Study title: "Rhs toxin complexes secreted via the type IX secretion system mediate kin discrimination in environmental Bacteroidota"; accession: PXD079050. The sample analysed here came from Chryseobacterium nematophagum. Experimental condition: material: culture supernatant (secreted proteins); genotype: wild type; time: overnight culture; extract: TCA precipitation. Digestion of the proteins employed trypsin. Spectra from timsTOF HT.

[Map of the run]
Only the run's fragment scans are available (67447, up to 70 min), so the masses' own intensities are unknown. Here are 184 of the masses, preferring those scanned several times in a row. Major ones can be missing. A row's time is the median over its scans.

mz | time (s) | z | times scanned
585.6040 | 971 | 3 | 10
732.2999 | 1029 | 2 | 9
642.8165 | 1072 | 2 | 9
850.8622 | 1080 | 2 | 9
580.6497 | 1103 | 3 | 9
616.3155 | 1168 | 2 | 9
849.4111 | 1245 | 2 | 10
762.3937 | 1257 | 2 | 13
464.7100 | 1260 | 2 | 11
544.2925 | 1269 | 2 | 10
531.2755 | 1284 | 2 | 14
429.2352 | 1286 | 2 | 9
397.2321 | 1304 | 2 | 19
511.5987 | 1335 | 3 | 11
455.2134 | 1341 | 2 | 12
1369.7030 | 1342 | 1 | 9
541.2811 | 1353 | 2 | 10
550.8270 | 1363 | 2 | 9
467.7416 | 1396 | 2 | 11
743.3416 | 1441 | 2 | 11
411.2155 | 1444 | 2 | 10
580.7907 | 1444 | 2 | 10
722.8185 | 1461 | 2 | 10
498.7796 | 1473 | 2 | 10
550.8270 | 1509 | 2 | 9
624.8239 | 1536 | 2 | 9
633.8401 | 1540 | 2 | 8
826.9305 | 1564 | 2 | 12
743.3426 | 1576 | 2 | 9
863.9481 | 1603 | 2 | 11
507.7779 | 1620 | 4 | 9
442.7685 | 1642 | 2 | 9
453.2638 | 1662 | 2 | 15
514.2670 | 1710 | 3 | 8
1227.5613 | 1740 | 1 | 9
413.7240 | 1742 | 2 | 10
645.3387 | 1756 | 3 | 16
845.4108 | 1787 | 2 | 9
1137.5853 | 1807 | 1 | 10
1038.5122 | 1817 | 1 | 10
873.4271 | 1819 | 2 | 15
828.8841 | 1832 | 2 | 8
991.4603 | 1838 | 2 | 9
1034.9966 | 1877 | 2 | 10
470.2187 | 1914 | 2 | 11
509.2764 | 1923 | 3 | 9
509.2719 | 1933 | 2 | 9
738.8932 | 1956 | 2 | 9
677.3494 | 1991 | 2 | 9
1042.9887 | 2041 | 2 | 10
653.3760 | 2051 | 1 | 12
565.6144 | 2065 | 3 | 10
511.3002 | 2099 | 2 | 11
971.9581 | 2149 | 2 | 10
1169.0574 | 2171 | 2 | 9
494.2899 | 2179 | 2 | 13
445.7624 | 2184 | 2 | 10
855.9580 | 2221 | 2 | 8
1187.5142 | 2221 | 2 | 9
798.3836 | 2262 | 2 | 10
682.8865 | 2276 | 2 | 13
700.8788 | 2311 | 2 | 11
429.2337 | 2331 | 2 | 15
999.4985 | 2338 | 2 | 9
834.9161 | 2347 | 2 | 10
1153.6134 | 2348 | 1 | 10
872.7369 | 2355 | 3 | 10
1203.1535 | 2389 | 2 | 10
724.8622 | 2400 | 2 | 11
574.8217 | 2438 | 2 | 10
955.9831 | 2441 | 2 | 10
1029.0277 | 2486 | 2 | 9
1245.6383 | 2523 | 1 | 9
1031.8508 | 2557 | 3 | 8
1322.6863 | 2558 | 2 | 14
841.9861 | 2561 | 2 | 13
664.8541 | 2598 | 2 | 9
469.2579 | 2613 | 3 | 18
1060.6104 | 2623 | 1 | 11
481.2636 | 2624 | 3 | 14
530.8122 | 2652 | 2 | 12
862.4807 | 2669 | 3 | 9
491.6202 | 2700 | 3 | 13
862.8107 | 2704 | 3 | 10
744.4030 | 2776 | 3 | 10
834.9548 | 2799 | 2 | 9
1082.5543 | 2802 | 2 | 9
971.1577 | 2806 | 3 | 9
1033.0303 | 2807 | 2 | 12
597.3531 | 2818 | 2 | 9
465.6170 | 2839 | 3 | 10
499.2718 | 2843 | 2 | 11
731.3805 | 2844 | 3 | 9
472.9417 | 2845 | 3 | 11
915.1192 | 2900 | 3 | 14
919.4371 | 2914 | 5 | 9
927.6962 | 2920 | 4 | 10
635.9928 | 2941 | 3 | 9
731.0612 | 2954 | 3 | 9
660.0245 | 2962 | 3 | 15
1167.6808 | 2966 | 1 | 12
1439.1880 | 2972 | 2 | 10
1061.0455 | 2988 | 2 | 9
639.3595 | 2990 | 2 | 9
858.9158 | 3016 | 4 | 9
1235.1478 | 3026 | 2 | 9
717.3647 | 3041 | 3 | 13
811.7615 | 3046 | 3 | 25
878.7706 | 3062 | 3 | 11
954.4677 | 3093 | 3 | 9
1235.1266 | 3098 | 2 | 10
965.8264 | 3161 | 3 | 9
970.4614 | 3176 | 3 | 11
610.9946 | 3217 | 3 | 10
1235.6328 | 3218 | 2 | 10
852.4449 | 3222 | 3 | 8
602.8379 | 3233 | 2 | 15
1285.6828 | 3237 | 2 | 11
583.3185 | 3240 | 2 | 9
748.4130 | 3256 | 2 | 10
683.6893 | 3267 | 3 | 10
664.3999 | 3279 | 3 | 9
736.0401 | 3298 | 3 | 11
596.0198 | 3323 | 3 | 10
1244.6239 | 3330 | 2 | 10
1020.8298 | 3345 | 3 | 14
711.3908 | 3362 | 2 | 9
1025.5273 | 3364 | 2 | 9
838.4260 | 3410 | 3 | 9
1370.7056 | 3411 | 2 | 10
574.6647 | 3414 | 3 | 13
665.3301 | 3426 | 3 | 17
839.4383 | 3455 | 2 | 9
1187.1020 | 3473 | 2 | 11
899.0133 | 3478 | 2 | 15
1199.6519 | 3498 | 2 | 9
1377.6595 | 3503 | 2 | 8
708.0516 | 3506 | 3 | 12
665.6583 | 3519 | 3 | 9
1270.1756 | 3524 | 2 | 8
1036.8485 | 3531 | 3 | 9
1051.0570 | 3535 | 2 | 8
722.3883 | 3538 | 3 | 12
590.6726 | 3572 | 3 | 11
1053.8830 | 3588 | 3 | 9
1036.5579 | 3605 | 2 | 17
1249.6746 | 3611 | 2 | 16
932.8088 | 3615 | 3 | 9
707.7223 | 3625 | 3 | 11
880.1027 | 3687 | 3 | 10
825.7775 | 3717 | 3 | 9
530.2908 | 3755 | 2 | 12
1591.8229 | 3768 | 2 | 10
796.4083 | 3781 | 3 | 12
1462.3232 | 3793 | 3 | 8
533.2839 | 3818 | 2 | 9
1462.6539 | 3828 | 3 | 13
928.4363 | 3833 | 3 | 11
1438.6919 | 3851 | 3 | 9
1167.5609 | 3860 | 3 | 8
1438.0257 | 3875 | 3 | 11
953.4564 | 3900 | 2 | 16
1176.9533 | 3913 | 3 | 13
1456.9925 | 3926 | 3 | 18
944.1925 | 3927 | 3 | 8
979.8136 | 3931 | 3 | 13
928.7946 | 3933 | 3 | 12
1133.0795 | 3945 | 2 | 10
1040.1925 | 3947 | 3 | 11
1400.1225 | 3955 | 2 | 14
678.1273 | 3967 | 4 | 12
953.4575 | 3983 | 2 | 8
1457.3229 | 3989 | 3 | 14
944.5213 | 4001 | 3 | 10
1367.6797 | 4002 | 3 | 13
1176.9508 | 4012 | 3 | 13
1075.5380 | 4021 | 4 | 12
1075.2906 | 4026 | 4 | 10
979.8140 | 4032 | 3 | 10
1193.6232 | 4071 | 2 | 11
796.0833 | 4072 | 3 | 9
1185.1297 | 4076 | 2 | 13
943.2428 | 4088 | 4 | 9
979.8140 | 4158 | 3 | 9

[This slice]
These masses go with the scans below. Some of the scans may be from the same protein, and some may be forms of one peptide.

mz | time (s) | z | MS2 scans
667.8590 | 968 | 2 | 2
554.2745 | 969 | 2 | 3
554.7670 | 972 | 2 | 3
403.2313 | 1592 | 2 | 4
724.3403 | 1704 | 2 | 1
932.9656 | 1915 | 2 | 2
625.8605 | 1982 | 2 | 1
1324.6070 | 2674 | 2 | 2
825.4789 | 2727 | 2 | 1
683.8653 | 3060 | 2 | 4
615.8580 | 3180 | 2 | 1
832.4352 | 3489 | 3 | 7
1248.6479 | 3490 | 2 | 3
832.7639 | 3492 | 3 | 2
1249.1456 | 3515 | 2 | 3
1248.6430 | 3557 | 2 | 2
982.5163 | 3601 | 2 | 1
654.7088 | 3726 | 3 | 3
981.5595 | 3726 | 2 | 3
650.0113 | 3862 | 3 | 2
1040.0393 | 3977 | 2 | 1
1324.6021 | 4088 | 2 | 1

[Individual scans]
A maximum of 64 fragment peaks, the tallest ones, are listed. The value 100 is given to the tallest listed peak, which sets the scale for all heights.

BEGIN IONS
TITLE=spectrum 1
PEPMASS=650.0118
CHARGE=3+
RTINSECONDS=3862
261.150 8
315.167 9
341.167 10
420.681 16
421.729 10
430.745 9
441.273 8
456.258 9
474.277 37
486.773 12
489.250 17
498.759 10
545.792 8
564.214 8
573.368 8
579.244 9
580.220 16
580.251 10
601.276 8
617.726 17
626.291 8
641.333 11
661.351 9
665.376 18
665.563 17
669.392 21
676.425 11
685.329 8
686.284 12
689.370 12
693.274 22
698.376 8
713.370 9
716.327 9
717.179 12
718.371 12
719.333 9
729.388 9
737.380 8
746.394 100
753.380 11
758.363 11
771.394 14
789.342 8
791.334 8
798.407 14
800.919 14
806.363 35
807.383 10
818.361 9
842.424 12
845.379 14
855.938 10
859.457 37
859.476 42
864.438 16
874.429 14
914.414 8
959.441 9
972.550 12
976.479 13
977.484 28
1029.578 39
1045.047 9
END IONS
Matches:
#1 SNVYDNILGLIGNTPMVK | 99%
Source protein: Cysteine synthase family protein (D1632_11580, A0A3M7L8C9)
Fragment assignments: 421.729: y8-NH3++, 474.277: y4, 579.244: b5, 689.370: y6, 746.394: y7, 789.342: b7-NH3, 806.363: b7, 859.476: y8, 959.441: b9-NH3, 972.550: y9, 976.479: b9, 1029.578: y10

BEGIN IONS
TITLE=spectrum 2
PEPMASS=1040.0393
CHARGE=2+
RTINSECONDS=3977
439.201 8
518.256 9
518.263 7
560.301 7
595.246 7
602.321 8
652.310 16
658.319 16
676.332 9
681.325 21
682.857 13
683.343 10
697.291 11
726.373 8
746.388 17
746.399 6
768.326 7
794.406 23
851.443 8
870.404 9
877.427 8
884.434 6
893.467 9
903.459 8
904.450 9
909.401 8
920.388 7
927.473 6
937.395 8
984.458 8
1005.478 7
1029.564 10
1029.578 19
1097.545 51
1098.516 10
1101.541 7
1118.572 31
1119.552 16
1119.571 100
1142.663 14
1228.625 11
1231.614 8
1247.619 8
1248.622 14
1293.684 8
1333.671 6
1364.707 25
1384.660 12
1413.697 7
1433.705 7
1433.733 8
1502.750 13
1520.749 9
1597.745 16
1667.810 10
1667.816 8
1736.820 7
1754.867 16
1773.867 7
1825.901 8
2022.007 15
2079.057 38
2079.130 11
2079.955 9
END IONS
Relative to scan 1, this peptide measures about 131.05 Da heavier. Shared peaks include scan 1's y7 and y10. Moved by the same mass: that scan's b7 to 937.395 (b8 here).
Matches:
#1 MSNVYDNILGLIGNTPMVK | 60%
#2 anything else | 40%
Source protein: Cysteine synthase family protein (D1632_11580, A0A3M7L8C9), if the peptide is right
Fragment assignments: 595.246: b5, 746.388: y7, 920.388: b8-NH3, 937.395: b8, 1029.578: y10, 1142.663: y11, 1333.671: b12, 2079.057: p

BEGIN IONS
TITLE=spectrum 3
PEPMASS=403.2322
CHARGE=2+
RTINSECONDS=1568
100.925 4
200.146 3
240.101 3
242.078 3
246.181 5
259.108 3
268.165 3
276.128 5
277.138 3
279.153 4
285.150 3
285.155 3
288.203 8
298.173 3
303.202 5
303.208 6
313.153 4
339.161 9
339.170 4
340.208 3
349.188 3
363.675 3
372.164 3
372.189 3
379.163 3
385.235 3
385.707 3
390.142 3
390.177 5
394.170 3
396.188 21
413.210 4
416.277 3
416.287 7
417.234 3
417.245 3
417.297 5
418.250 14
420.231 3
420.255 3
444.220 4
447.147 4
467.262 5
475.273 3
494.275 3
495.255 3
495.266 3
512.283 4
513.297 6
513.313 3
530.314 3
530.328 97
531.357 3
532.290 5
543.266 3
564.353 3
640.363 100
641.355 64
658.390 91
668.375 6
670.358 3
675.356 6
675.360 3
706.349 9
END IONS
Matches:
#1 FQNLGVK | 98%
Source protein: T9SS C-terminal target domain-containing protein (D1632_10965, A0A3M7LF37)
Fragment assignments: 246.181: y2, 259.108: b2-NH3, 285.155: int NLG, 303.202: y3, 372.164: b3-H2O, 390.177: b3, 416.287: y4, 513.297: y5-NH3, 530.328: y5, 641.355: y6-NH3, 658.390: y6

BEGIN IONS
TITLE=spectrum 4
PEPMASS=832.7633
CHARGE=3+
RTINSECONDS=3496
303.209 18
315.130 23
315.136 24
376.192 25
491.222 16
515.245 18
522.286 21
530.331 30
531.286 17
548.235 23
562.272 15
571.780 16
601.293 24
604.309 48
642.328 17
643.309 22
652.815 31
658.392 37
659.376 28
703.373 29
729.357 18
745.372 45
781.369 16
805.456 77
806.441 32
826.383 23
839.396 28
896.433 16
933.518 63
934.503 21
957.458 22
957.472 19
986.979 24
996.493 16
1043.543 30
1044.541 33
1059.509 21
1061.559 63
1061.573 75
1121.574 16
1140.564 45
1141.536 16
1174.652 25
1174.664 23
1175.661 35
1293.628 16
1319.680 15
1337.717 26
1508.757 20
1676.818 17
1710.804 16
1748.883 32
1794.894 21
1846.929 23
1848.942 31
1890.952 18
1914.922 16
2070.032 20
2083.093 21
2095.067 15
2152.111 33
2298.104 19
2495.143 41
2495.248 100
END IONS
Matches:
#1 AN(+0.98)QVTQSNITTYLQQFQNLGVK | 50%
#2 ANQ(+0.98)VTQSNITTYLQQFQNLGVK | 50%
Source protein: T9SS C-terminal target domain-containing protein (D1632_10965, A0A3M7LF37)
Fragment assignments for the leading candidate: 315.130: b3, 515.245: b5, 530.331: y5, 531.286: y9++, 643.309: b6, 658.392: y6, 805.456: y7, 826.383: b8-H2O, 933.518: y8, 957.458: b9, 1044.541: y9-NH3, 1061.573: y9, 1141.536: b11-H2O, 1174.652: y10, 1175.661: y10 isotope, 1337.717: y11, 2083.093: y18

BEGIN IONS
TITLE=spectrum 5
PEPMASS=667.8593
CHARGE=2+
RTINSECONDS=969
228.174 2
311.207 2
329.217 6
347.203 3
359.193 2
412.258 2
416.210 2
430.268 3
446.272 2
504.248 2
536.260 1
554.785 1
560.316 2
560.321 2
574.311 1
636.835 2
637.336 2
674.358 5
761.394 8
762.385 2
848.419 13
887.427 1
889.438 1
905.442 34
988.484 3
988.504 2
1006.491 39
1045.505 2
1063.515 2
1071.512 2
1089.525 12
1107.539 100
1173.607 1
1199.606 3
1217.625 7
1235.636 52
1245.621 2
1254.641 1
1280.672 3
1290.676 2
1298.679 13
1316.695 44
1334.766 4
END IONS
Matches:
#1 VKTTGSSNNVATR | 99%
Source protein: T9SS C-terminal target domain-containing protein (D1632_10965, A0A3M7LF37)
Fragment assignments: 228.174: b2, 311.207: b3-H2O, 329.217: b3, 347.203: y3, 412.258: b4-H2O, 430.268: b4, 446.272: y4, 560.316: y5, 674.358: y6, 761.394: y7, 848.419: y8, 887.427: y9-H2O, 889.438: b9, 905.442: y9, 988.484: y10-H2O, 988.504: b10, 1006.491: y10, 1089.525: y11-H2O, 1107.539: y11, 1217.625: y12-H2O, 1235.636: y12

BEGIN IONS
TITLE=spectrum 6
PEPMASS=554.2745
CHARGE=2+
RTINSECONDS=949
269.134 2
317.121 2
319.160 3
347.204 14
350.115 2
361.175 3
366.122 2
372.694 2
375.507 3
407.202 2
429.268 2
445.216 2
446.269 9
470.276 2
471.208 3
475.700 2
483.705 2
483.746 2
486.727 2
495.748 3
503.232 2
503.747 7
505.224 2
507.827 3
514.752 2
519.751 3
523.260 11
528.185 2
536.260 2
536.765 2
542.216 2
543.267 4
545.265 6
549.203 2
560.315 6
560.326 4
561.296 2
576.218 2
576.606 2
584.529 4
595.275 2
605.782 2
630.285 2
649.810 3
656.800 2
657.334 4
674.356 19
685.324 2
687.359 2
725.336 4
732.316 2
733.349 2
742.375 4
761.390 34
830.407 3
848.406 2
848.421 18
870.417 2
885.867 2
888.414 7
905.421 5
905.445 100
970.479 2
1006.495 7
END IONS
Against scan 5, the neutral mass is about 227.17 Da lighter. Recurring here: that scan's y3, y4, y5, y6, y7, y8, y9 and y10.
Matches:
#1 TTGSSNNVATR | 99%
Source protein: T9SS C-terminal target domain-containing protein (D1632_10965, A0A3M7LF37)
Fragment assignments: 347.204: y3, 446.269: y4, 503.747: y10++, 545.265: p-H2O++, 560.315: y5, 657.334: y6-NH3, 674.356: y6, 761.390: y7, 830.407: y8-H2O, 848.421: y8, 888.414: y9-NH3, 905.445: y9, 1006.495: y10

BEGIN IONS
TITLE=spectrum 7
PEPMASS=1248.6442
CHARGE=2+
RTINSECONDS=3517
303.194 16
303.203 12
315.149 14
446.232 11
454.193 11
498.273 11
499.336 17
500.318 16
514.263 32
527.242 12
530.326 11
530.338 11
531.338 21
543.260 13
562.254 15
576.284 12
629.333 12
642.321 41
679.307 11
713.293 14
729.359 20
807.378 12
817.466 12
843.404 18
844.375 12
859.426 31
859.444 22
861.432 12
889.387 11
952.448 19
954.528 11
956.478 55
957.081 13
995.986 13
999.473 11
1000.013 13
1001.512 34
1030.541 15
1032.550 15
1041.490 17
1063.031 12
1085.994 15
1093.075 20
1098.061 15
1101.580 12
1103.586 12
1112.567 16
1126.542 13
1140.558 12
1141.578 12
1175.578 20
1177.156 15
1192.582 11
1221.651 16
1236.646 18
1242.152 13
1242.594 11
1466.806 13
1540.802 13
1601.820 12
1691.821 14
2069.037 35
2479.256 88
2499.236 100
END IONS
Matches:
#1 ANQVTQSNITTYLQ(+0.98)QFQNLGVK | 15%
#2 ANQVTQSNITTYLQQ(+0.98)FQNLGVK | 15%
#3 ANQVTQSNITTYLQQFQ(+0.98)NLGVK | 10%
#4 anything else | 60%
Source protein: T9SS C-terminal target domain-containing protein (D1632_10965, A0A3M7LF37), if the peptide is right
Fragment assignments for the leading candidate: 303.203: y3, 514.263: b5, 530.326: y5, 642.321: b6, 729.359: b7, 843.404: b8, 956.478: b9, 1140.558: b11-H2O, 1540.802: y13, 1691.821: b15

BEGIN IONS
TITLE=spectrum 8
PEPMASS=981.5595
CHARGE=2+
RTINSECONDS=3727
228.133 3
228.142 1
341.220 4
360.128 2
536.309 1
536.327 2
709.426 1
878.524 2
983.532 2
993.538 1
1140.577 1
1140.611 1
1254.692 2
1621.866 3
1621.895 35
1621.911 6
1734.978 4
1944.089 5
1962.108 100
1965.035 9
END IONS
Matches:
#1 NLIPSALLFDKVDTFIR | 90%
Source protein: Cysteine synthase family protein (D1632_11580, A0A3M7L8C9)
Fragment assignments: 228.133: b2, 341.220: b3, 536.327: y4, 709.426: b7, 878.524: y7, 993.538: y8, 1140.611: y9, 1621.895: y14, 1734.978: y15, 1962.108: p

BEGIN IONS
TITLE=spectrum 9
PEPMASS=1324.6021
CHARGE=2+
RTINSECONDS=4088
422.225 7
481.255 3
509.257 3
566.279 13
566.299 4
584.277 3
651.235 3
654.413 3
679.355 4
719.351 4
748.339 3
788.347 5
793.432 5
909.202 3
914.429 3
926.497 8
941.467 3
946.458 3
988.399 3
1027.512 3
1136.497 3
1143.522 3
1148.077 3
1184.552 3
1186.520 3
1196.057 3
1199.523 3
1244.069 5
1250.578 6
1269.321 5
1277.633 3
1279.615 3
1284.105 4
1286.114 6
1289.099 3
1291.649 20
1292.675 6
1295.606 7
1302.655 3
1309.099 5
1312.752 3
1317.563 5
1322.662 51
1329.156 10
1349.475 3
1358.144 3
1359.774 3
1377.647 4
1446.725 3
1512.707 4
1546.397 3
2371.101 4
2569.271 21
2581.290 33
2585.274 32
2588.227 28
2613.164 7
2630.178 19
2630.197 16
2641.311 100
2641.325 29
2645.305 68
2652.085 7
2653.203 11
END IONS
Matches:
#1 YLSYGYSSSQIQEDSFNIGSTSSK | 90%
Source protein: T9SS C-terminal target domain-containing protein (D1632_10965, A0A3M7LF37)
Fragment assignments: 422.225: y4, 509.257: y5, 566.279: y6, 584.277: b5, 679.355: y7, 748.339: y14-NH3++, 1027.512: y10, 1136.497: b10, 1186.520: y22++, 1377.647: b12, 1512.707: y14

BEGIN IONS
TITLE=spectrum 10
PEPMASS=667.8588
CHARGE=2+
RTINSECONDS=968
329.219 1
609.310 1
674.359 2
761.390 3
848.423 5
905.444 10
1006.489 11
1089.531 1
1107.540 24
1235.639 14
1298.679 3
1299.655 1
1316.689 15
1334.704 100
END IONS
The same precursor as scan 5 and at about the same time. The peaks in common include that scan's b3, y6, y7, y8, y9, y10, y11 and y12.
Matches:
#1 VKTTGSSNNVATR | 99%
Source protein: T9SS C-terminal target domain-containing protein (D1632_10965, A0A3M7LF37)
Fragment assignments: 329.219: b3, 609.310: y12-H2O++, 674.359: y6, 761.390: y7, 848.423: y8, 905.444: y9, 1006.489: y10, 1089.531: y11-H2O, 1107.540: y11, 1235.639: y12, 1334.704: p

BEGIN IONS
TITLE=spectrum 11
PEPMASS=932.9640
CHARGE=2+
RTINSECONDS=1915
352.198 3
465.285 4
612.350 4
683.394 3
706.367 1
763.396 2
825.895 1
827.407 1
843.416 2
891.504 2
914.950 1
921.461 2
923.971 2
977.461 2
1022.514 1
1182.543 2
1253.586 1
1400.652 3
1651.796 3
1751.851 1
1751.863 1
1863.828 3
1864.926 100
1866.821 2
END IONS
Matches:
#1 ITHLFAC(+57.02)TGTGGTLSGSGK | 99%
Source protein: Cysteine synthase family protein (D1632_11580, A0A3M7L8C9)
Fragment assignments: 352.198: b3, 465.285: b4, 612.350: b5, 683.394: b6, 706.367: y8, 763.396: y9, 825.895: y17++, 843.416: b7, 921.461: y11, 923.971: p-H2O++, 1022.514: y12, 1182.543: y13, 1253.586: y14, 1400.652: y15, 1751.851: y18, 1864.926: p

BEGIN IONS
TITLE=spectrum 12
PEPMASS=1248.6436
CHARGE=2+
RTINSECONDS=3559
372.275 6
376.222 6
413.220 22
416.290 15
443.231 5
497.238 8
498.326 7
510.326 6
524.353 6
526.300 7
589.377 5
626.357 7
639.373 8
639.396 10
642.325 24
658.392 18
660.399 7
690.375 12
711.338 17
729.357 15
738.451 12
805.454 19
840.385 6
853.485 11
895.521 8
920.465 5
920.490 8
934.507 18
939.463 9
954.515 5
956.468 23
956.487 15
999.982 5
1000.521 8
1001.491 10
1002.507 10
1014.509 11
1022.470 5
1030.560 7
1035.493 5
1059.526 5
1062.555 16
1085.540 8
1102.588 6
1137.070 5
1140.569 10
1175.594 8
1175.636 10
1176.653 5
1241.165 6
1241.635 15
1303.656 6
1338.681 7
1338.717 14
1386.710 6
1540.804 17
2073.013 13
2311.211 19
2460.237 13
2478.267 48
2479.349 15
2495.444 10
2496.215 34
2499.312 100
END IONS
Matches:
#1 ANQVTQSNITTYLQQ(+0.98)FQNLGVK | 95%
Source protein: T9SS C-terminal target domain-containing protein (D1632_10965, A0A3M7LF37)
Fragment assignments: 413.220: b4, 416.290: y4, 443.231: int NQVT, 497.238: b5-NH3, 642.325: b6, 658.392: y6, 729.357: b7, 934.507: y8, 939.463: b9-NH3, 956.487: b9, 1140.569: b11-H2O, 1338.717: y11, 1540.804: y13, 2311.211: y20

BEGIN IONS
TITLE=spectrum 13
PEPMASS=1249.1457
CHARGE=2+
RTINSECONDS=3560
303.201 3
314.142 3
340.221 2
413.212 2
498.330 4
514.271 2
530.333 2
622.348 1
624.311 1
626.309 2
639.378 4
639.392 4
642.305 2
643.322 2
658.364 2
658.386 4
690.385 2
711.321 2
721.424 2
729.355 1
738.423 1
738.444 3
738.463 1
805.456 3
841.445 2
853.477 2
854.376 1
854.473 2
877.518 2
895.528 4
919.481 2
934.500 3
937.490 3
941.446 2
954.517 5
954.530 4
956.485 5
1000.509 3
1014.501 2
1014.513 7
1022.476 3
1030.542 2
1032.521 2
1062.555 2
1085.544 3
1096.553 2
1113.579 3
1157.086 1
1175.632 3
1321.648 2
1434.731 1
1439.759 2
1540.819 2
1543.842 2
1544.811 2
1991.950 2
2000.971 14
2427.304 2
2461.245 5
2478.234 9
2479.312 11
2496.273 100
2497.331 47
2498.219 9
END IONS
Matches:
#1 ANQVTQSNITTYLQQ(+0.98)FQNLGVK via the M+1 peak | 90%
Source protein: T9SS C-terminal target domain-containing protein (D1632_10965, A0A3M7LF37)
Fragment assignments: 303.201: y3, 314.142: b3, 413.212: b4, 514.271: b5, 530.333: y5, 624.311: b6-H2O, 658.386: y6, 729.355: b7, 805.456: y7, 919.481: y16-NH3++, 934.500: y8, 956.485: b9, 1062.555: y9, 1175.632: y10, 1321.648: b12, 1434.731: b13, 1439.759: y12, 1540.819: y13, 2496.273: p

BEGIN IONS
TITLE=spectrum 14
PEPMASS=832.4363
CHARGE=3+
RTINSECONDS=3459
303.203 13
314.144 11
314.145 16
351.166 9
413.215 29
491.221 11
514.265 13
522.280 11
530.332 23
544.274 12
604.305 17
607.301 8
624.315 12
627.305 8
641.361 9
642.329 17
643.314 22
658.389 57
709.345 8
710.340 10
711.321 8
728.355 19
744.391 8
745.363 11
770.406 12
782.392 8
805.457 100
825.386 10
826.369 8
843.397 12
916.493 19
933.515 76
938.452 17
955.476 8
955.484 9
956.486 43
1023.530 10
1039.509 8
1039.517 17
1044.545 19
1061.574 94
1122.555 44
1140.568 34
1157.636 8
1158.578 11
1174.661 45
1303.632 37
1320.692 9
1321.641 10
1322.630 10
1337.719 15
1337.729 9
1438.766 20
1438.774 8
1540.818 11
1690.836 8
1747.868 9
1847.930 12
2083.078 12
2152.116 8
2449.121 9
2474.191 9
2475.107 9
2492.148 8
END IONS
Against scan 12, the neutral mass is about 0.99 Da lighter. Shared peaks include that scan's b4, b6, b9 and y6. Shifted by that mass: that scan's y8 to 933.515, y11 to 1337.719.
Matches:
#1 ANQVTQSNITTYLQQFQNLGVK | 99%
Source protein: T9SS C-terminal target domain-containing protein (D1632_10965, A0A3M7LF37)
Fragment assignments: 303.203: y3, 314.145: b3, 413.215: b4, 514.265: b5, 530.332: y5, 624.315: b6-H2O, 641.361: y6-NH3, 642.329: b6, 658.389: y6, 770.406: y13++, 805.457: y7, 825.386: b8-H2O, 826.369: b8-NH3, 843.397: b8, 916.493: y8-NH3, 933.515: y8, 956.486: b9, 1039.517: b10-H2O, 1044.545: y9-NH3, 1061.574: y9, 1140.568: b11-H2O, 1157.636: y10-NH3, 1158.578: b11, 1174.661: y10, 1303.632: b12-H2O, 1320.692: y11-NH3, 1321.641: b12, 1337.719: y11, 1438.766: y12, 1690.836: b15, 2083.078: y18

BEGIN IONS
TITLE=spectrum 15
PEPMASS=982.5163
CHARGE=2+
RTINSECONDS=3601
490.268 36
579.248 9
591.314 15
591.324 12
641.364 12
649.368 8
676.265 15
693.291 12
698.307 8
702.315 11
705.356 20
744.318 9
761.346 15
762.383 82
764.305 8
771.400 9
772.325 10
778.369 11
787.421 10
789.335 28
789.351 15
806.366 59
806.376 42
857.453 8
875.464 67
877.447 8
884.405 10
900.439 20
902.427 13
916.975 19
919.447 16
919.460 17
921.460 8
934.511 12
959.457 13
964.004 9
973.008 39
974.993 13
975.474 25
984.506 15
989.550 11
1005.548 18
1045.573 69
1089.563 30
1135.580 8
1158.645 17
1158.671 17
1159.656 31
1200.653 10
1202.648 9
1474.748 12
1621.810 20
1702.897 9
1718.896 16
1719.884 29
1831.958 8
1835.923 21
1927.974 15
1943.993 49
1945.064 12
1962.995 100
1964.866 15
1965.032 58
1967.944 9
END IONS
Compared with scan 1, the neutral mass is about 16.00 Da heavier. Shared peaks include scan 1's b5 and b7. Moved by the same mass: that scan's y7 to 762.383, y8 to 875.464, y10 to 1045.573.
Matches:
#1 SNVYDNILGLIGNTPM(+15.99)VK | 99%
Source protein: Cysteine synthase family protein (D1632_11580, A0A3M7L8C9)
Fragment assignments: 490.268: y4, 579.248: b5, 591.314: y5, 641.364: y6-CH4SO, 676.265: b6-NH3, 693.291: b6, 705.356: y6, 762.383: y7, 778.369: a7, 789.335: b7-NH3, 806.366: b7, 857.453: y8-H2O, 875.464: y8, 902.427: b8-NH3, 919.447: b8, 959.457: b9-NH3, 1045.573: y10, 1089.563: b10, 1158.645: y11, 1202.648: b11, 1474.748: b14

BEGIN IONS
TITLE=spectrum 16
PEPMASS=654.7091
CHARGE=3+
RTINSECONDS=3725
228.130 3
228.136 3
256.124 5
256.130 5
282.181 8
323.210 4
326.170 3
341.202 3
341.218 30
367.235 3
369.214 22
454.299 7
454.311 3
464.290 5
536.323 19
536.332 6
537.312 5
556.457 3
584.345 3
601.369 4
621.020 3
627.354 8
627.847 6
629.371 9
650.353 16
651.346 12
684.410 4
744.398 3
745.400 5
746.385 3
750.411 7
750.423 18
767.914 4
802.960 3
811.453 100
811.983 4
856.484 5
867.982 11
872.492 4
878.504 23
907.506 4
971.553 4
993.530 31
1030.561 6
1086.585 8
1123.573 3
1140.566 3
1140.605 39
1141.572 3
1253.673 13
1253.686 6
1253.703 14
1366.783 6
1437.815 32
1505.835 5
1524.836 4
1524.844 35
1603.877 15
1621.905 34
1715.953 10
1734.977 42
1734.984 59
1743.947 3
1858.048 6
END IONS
The same neutral mass as scan 8, at another charge and at about the same time. The peaks in common include that scan's b2, b3, y4, y7, y8, y9, y14 and y15.
Matches:
#1 NLIPSALLFDKVDTFIR | 99%
Source protein: Cysteine synthase family protein (D1632_11580, A0A3M7L8C9)
Fragment assignments: 228.136: b2, 256.130: int PSA, 323.210: b3-H2O, 341.218: b3, 369.214: int IPSA, 536.323: y4, 627.354: y10++, 651.346: y5, 750.411: y6, 811.453: y14++, 867.982: y15++, 878.504: y7, 993.530: y8, 1123.573: y9-NH3, 1140.605: y9, 1253.686: y10, 1366.783: y11, 1437.815: y12, 1524.844: y13, 1603.877: y14-H2O, 1621.905: y14, 1734.977: y15

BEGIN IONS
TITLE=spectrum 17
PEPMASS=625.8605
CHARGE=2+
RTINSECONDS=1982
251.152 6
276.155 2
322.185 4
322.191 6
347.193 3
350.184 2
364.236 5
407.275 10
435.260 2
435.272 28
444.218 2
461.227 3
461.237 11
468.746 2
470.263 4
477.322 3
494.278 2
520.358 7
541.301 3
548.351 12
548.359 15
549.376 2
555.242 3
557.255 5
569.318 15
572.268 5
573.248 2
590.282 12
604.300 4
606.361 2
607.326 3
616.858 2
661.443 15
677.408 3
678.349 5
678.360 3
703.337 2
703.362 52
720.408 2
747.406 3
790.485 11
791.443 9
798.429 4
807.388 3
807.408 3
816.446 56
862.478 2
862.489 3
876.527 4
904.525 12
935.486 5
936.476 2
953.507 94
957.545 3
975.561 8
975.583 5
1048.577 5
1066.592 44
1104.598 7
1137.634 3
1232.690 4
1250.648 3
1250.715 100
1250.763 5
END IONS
Matches:
#1 IALHIIENAEK | 99%
Source protein: Cysteine synthase family protein (D1632_11580, A0A3M7L8C9)
Fragment assignments: 251.152: int LH, 276.155: y2, 347.193: y3, 364.236: int LHI, 407.275: a4, 435.272: b4, 461.237: y4, 468.746: y8-NH3++, 470.263: int IIEN, 477.322: int LHII, 520.358: a5, 548.359: b5, 569.318: y10++, 572.268: y5-H2O, 573.248: y5-NH3, 590.282: y5, 616.858: p-H2O++, 661.443: b6, 703.362: y6, 790.485: b7, 798.429: y7-H2O, 816.446: y7, 876.527: a8, 904.525: b8, 935.486: y8-H2O, 936.476: y8-NH3, 953.507: y8, 957.545: b9-H2O, 975.561: b9, 1048.577: y9-H2O, 1066.592: y9, 1104.598: b10, 1137.634: y10, 1250.715: p

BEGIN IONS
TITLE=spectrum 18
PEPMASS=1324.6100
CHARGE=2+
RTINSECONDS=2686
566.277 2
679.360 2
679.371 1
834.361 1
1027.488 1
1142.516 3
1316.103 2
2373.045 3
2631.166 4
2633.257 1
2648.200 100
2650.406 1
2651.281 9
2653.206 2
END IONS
Matches:
#1 YLSYGYSSSQIQEDSFNIGSTSSK | 60%
#2 anything else | 40%
Source protein: T9SS C-terminal target domain-containing protein (D1632_10965, A0A3M7LF37), if the peptide is right
Fragment assignments: 566.277: y6, 679.360: y7, 834.361: b7, 1027.488: y10, 1142.516: y11, 1316.103: p-NH3++

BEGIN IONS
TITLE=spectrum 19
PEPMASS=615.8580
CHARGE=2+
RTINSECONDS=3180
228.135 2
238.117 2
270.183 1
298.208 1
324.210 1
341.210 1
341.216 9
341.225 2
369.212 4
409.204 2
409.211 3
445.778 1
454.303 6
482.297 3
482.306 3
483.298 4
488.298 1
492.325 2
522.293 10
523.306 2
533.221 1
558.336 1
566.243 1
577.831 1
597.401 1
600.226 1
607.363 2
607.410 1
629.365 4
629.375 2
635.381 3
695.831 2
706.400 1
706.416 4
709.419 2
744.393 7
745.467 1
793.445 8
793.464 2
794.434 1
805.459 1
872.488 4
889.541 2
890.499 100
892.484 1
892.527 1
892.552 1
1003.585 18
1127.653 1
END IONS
Against scan 8, the neutral mass is about 731.40 Da lighter. The peaks in common include scan 8's b2, b3 and b7. Moved by the same mass: that scan's y9 to 409.211 (y3 here), y14 to 890.499 (y8 here), y15 to 1003.585 (y9 here).
Matches:
#1 NLIPSALLFDK | 99%
Source protein: Cysteine synthase family protein (D1632_11580, A0A3M7L8C9)
Fragment assignments: 228.135: b2, 341.216: b3, 369.212: int IPSA, 409.211: y3, 482.297: int PSALL, 522.293: y4, 629.365: int PSALLF, 635.381: y5, 706.416: y6, 709.419: b7, 793.445: y7, 872.488: y8-H2O, 890.499: y8, 1003.585: y9

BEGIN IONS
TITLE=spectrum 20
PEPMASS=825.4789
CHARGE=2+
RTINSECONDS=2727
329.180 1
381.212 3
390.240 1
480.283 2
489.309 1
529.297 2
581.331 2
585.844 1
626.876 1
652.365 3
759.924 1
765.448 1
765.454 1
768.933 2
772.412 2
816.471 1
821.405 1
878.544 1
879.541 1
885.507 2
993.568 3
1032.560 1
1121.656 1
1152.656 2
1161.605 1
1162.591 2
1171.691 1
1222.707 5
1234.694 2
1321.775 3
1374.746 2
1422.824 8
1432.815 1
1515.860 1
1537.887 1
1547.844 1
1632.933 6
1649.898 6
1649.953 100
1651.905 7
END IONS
Matches:
#1 LNTVTKDILATVYAK | 99%
Source protein: Cysteine synthase family protein (D1632_11580, A0A3M7L8C9)
Fragment assignments: 329.180: b3, 381.212: y3, 480.283: y4, 529.297: b5, 581.331: y5, 585.844: b11++, 652.365: y6, 759.924: y14-H2O++, 765.448: y7, 768.933: y14++, 772.412: b7, 816.471: p-H2O++, 878.544: y8, 879.541: y8 isotope, 885.507: b8, 993.568: y9, 1121.656: y10, 1152.656: b11-H2O, 1222.707: y11, 1321.775: y12, 1422.824: y13, 1432.815: b13, 1649.953: p

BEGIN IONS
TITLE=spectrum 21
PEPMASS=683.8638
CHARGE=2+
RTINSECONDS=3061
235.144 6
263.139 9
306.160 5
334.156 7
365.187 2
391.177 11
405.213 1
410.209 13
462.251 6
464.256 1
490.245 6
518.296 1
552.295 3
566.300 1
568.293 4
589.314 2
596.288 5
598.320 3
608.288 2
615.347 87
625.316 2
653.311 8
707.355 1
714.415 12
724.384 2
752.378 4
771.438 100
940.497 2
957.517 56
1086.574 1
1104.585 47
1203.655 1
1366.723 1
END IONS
Matches: unidentified

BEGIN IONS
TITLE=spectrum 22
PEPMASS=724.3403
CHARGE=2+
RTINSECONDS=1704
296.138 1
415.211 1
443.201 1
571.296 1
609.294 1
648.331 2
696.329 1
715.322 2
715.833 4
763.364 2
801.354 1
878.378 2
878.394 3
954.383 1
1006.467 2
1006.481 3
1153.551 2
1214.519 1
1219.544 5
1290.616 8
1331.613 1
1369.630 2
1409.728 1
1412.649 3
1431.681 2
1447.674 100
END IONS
Matches:
#1 DIHKDMLDMDSK | 90%
Source protein: DUF4294 domain-containing protein (D1631_09990, A0A3M7TG42)
Fragment assignments: 609.294: b5, 715.322: p-H2O++, 954.383: y8, 1214.519: b10, 1219.544: y10

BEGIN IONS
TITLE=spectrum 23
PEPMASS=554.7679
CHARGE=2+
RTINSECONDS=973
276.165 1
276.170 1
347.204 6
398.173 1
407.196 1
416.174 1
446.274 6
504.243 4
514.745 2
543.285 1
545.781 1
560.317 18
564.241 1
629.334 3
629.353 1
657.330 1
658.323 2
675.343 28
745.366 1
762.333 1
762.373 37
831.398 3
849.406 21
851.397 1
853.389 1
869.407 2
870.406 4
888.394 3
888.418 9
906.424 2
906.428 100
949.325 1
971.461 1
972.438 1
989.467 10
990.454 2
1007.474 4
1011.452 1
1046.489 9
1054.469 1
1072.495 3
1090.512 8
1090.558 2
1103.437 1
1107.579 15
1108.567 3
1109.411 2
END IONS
Relative to scan 6, the neutral mass is about 0.99 Da heavier. The peaks in common include scan 6's y3, y4 and y5. Shifted by that mass: scan 6's y6 to 675.343, y7 to 762.373, y8 to 849.406, y9 to 906.428, y10 to 1007.474.
Matches:
#1 TTGSSN(+0.98)NVATR | 99%
Source protein: T9SS C-terminal target domain-containing protein (D1632_10965, A0A3M7LF37)
Fragment assignments: 276.165: y2, 347.204: y3, 416.174: b5-H2O, 446.274: y4, 504.243: y10++, 543.285: y5-NH3, 560.317: y5, 657.330: y6-H2O, 658.323: y6-NH3, 675.343: y6, 762.333: b8, 762.373: y7, 831.398: y8-H2O, 849.406: y8, 888.418: y9-H2O, 906.428: y9, 989.467: y10-H2O, 990.454: y10-NH3, 1007.474: y10

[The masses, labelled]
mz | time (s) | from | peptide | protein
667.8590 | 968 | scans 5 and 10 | VKTTGSSNNVATR | T9SS C-terminal target domain-containing protein (A0A3M7LF37)
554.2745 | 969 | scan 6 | TTGSSNNVATR | T9SS C-terminal target domain-containing protein (A0A3M7LF37)
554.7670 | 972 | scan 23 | TTGSSN(+0.98)NVATR | T9SS C-terminal target domain-containing protein (A0A3M7LF37)
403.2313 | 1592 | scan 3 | FQNLGVK | T9SS C-terminal target domain-containing protein (A0A3M7LF37)
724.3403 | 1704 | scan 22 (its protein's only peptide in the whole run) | DIHKDMLDMDSK | DUF4294 domain-containing protein (A0A3M7TG42) (rests on one peptide)
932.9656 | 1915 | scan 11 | ITHLFAC(+57.02)TGTGGTLSGSGK | Cysteine synthase family protein (A0A3M7L8C9)
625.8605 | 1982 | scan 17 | IALHIIENAEK | Cysteine synthase family protein (A0A3M7L8C9)
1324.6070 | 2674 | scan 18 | YLSYGYSSSQIQEDSFNIGSTSSK (uncertain) | T9SS C-terminal target domain-containing protein (A0A3M7LF37), if the peptide is right
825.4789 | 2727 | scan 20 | LNTVTKDILATVYAK | Cysteine synthase family protein (A0A3M7L8C9)
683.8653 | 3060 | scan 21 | unlabelled | -
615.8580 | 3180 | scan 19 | NLIPSALLFDK | Cysteine synthase family protein (A0A3M7L8C9)
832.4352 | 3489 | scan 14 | ANQVTQSNITTYLQQFQNLGVK | T9SS C-terminal target domain-containing protein (A0A3M7LF37)
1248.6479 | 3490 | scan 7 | ANQVTQSNITTYLQ(+0.98)QFQNLGVK (only a guess) | T9SS C-terminal target domain-containing protein (A0A3M7LF37), if the peptide is right
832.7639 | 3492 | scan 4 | AN(+0.98)QVTQSNITTYLQQFQNLGVK (site uncertain) | T9SS C-terminal target domain-containing protein (A0A3M7LF37)
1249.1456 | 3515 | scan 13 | ANQVTQSNITTYLQQ(+0.98)FQNLGVK via the M+1 peak | T9SS C-terminal target domain-containing protein (A0A3M7LF37)
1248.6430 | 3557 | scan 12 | ANQVTQSNITTYLQQ(+0.98)FQNLGVK | T9SS C-terminal target domain-containing protein (A0A3M7LF37)
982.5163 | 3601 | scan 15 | SNVYDNILGLIGNTPM(+15.99)VK | Cysteine synthase family protein (A0A3M7L8C9)
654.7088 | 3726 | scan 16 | NLIPSALLFDKVDTFIR | Cysteine synthase family protein (A0A3M7L8C9)
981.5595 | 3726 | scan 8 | NLIPSALLFDKVDTFIR | Cysteine synthase family protein (A0A3M7L8C9)
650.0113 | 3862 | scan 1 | SNVYDNILGLIGNTPMVK | Cysteine synthase family protein (A0A3M7L8C9)
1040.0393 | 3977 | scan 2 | MSNVYDNILGLIGNTPMVK (uncertain) | Cysteine synthase family protein (A0A3M7L8C9), if the peptide is right
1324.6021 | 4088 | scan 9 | YLSYGYSSSQIQEDSFNIGSTSSK | T9SS C-terminal target domain-containing protein (A0A3M7LF37)

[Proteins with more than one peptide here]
- Scans 1, 8, 11, 15, 16, 17, 19 and 20: 6 peptides of Cysteine synthase family protein (D1632_11580, A0A3M7L8C9). These scans cover residues 2-34, 48-58, 174-192 and 238-254 of its 345 residues. Scan 2 may belong here too.
- Scans 3, 4, 5, 6, 9, 10, 12, 13, 14 and 23: 5 peptides of T9SS C-terminal target domain-containing protein (D1632_10965, A0A3M7LF37). These scans cover residues 31-63 and 70-93 of its 393 residues. Scans 7 and 18 may belong here too.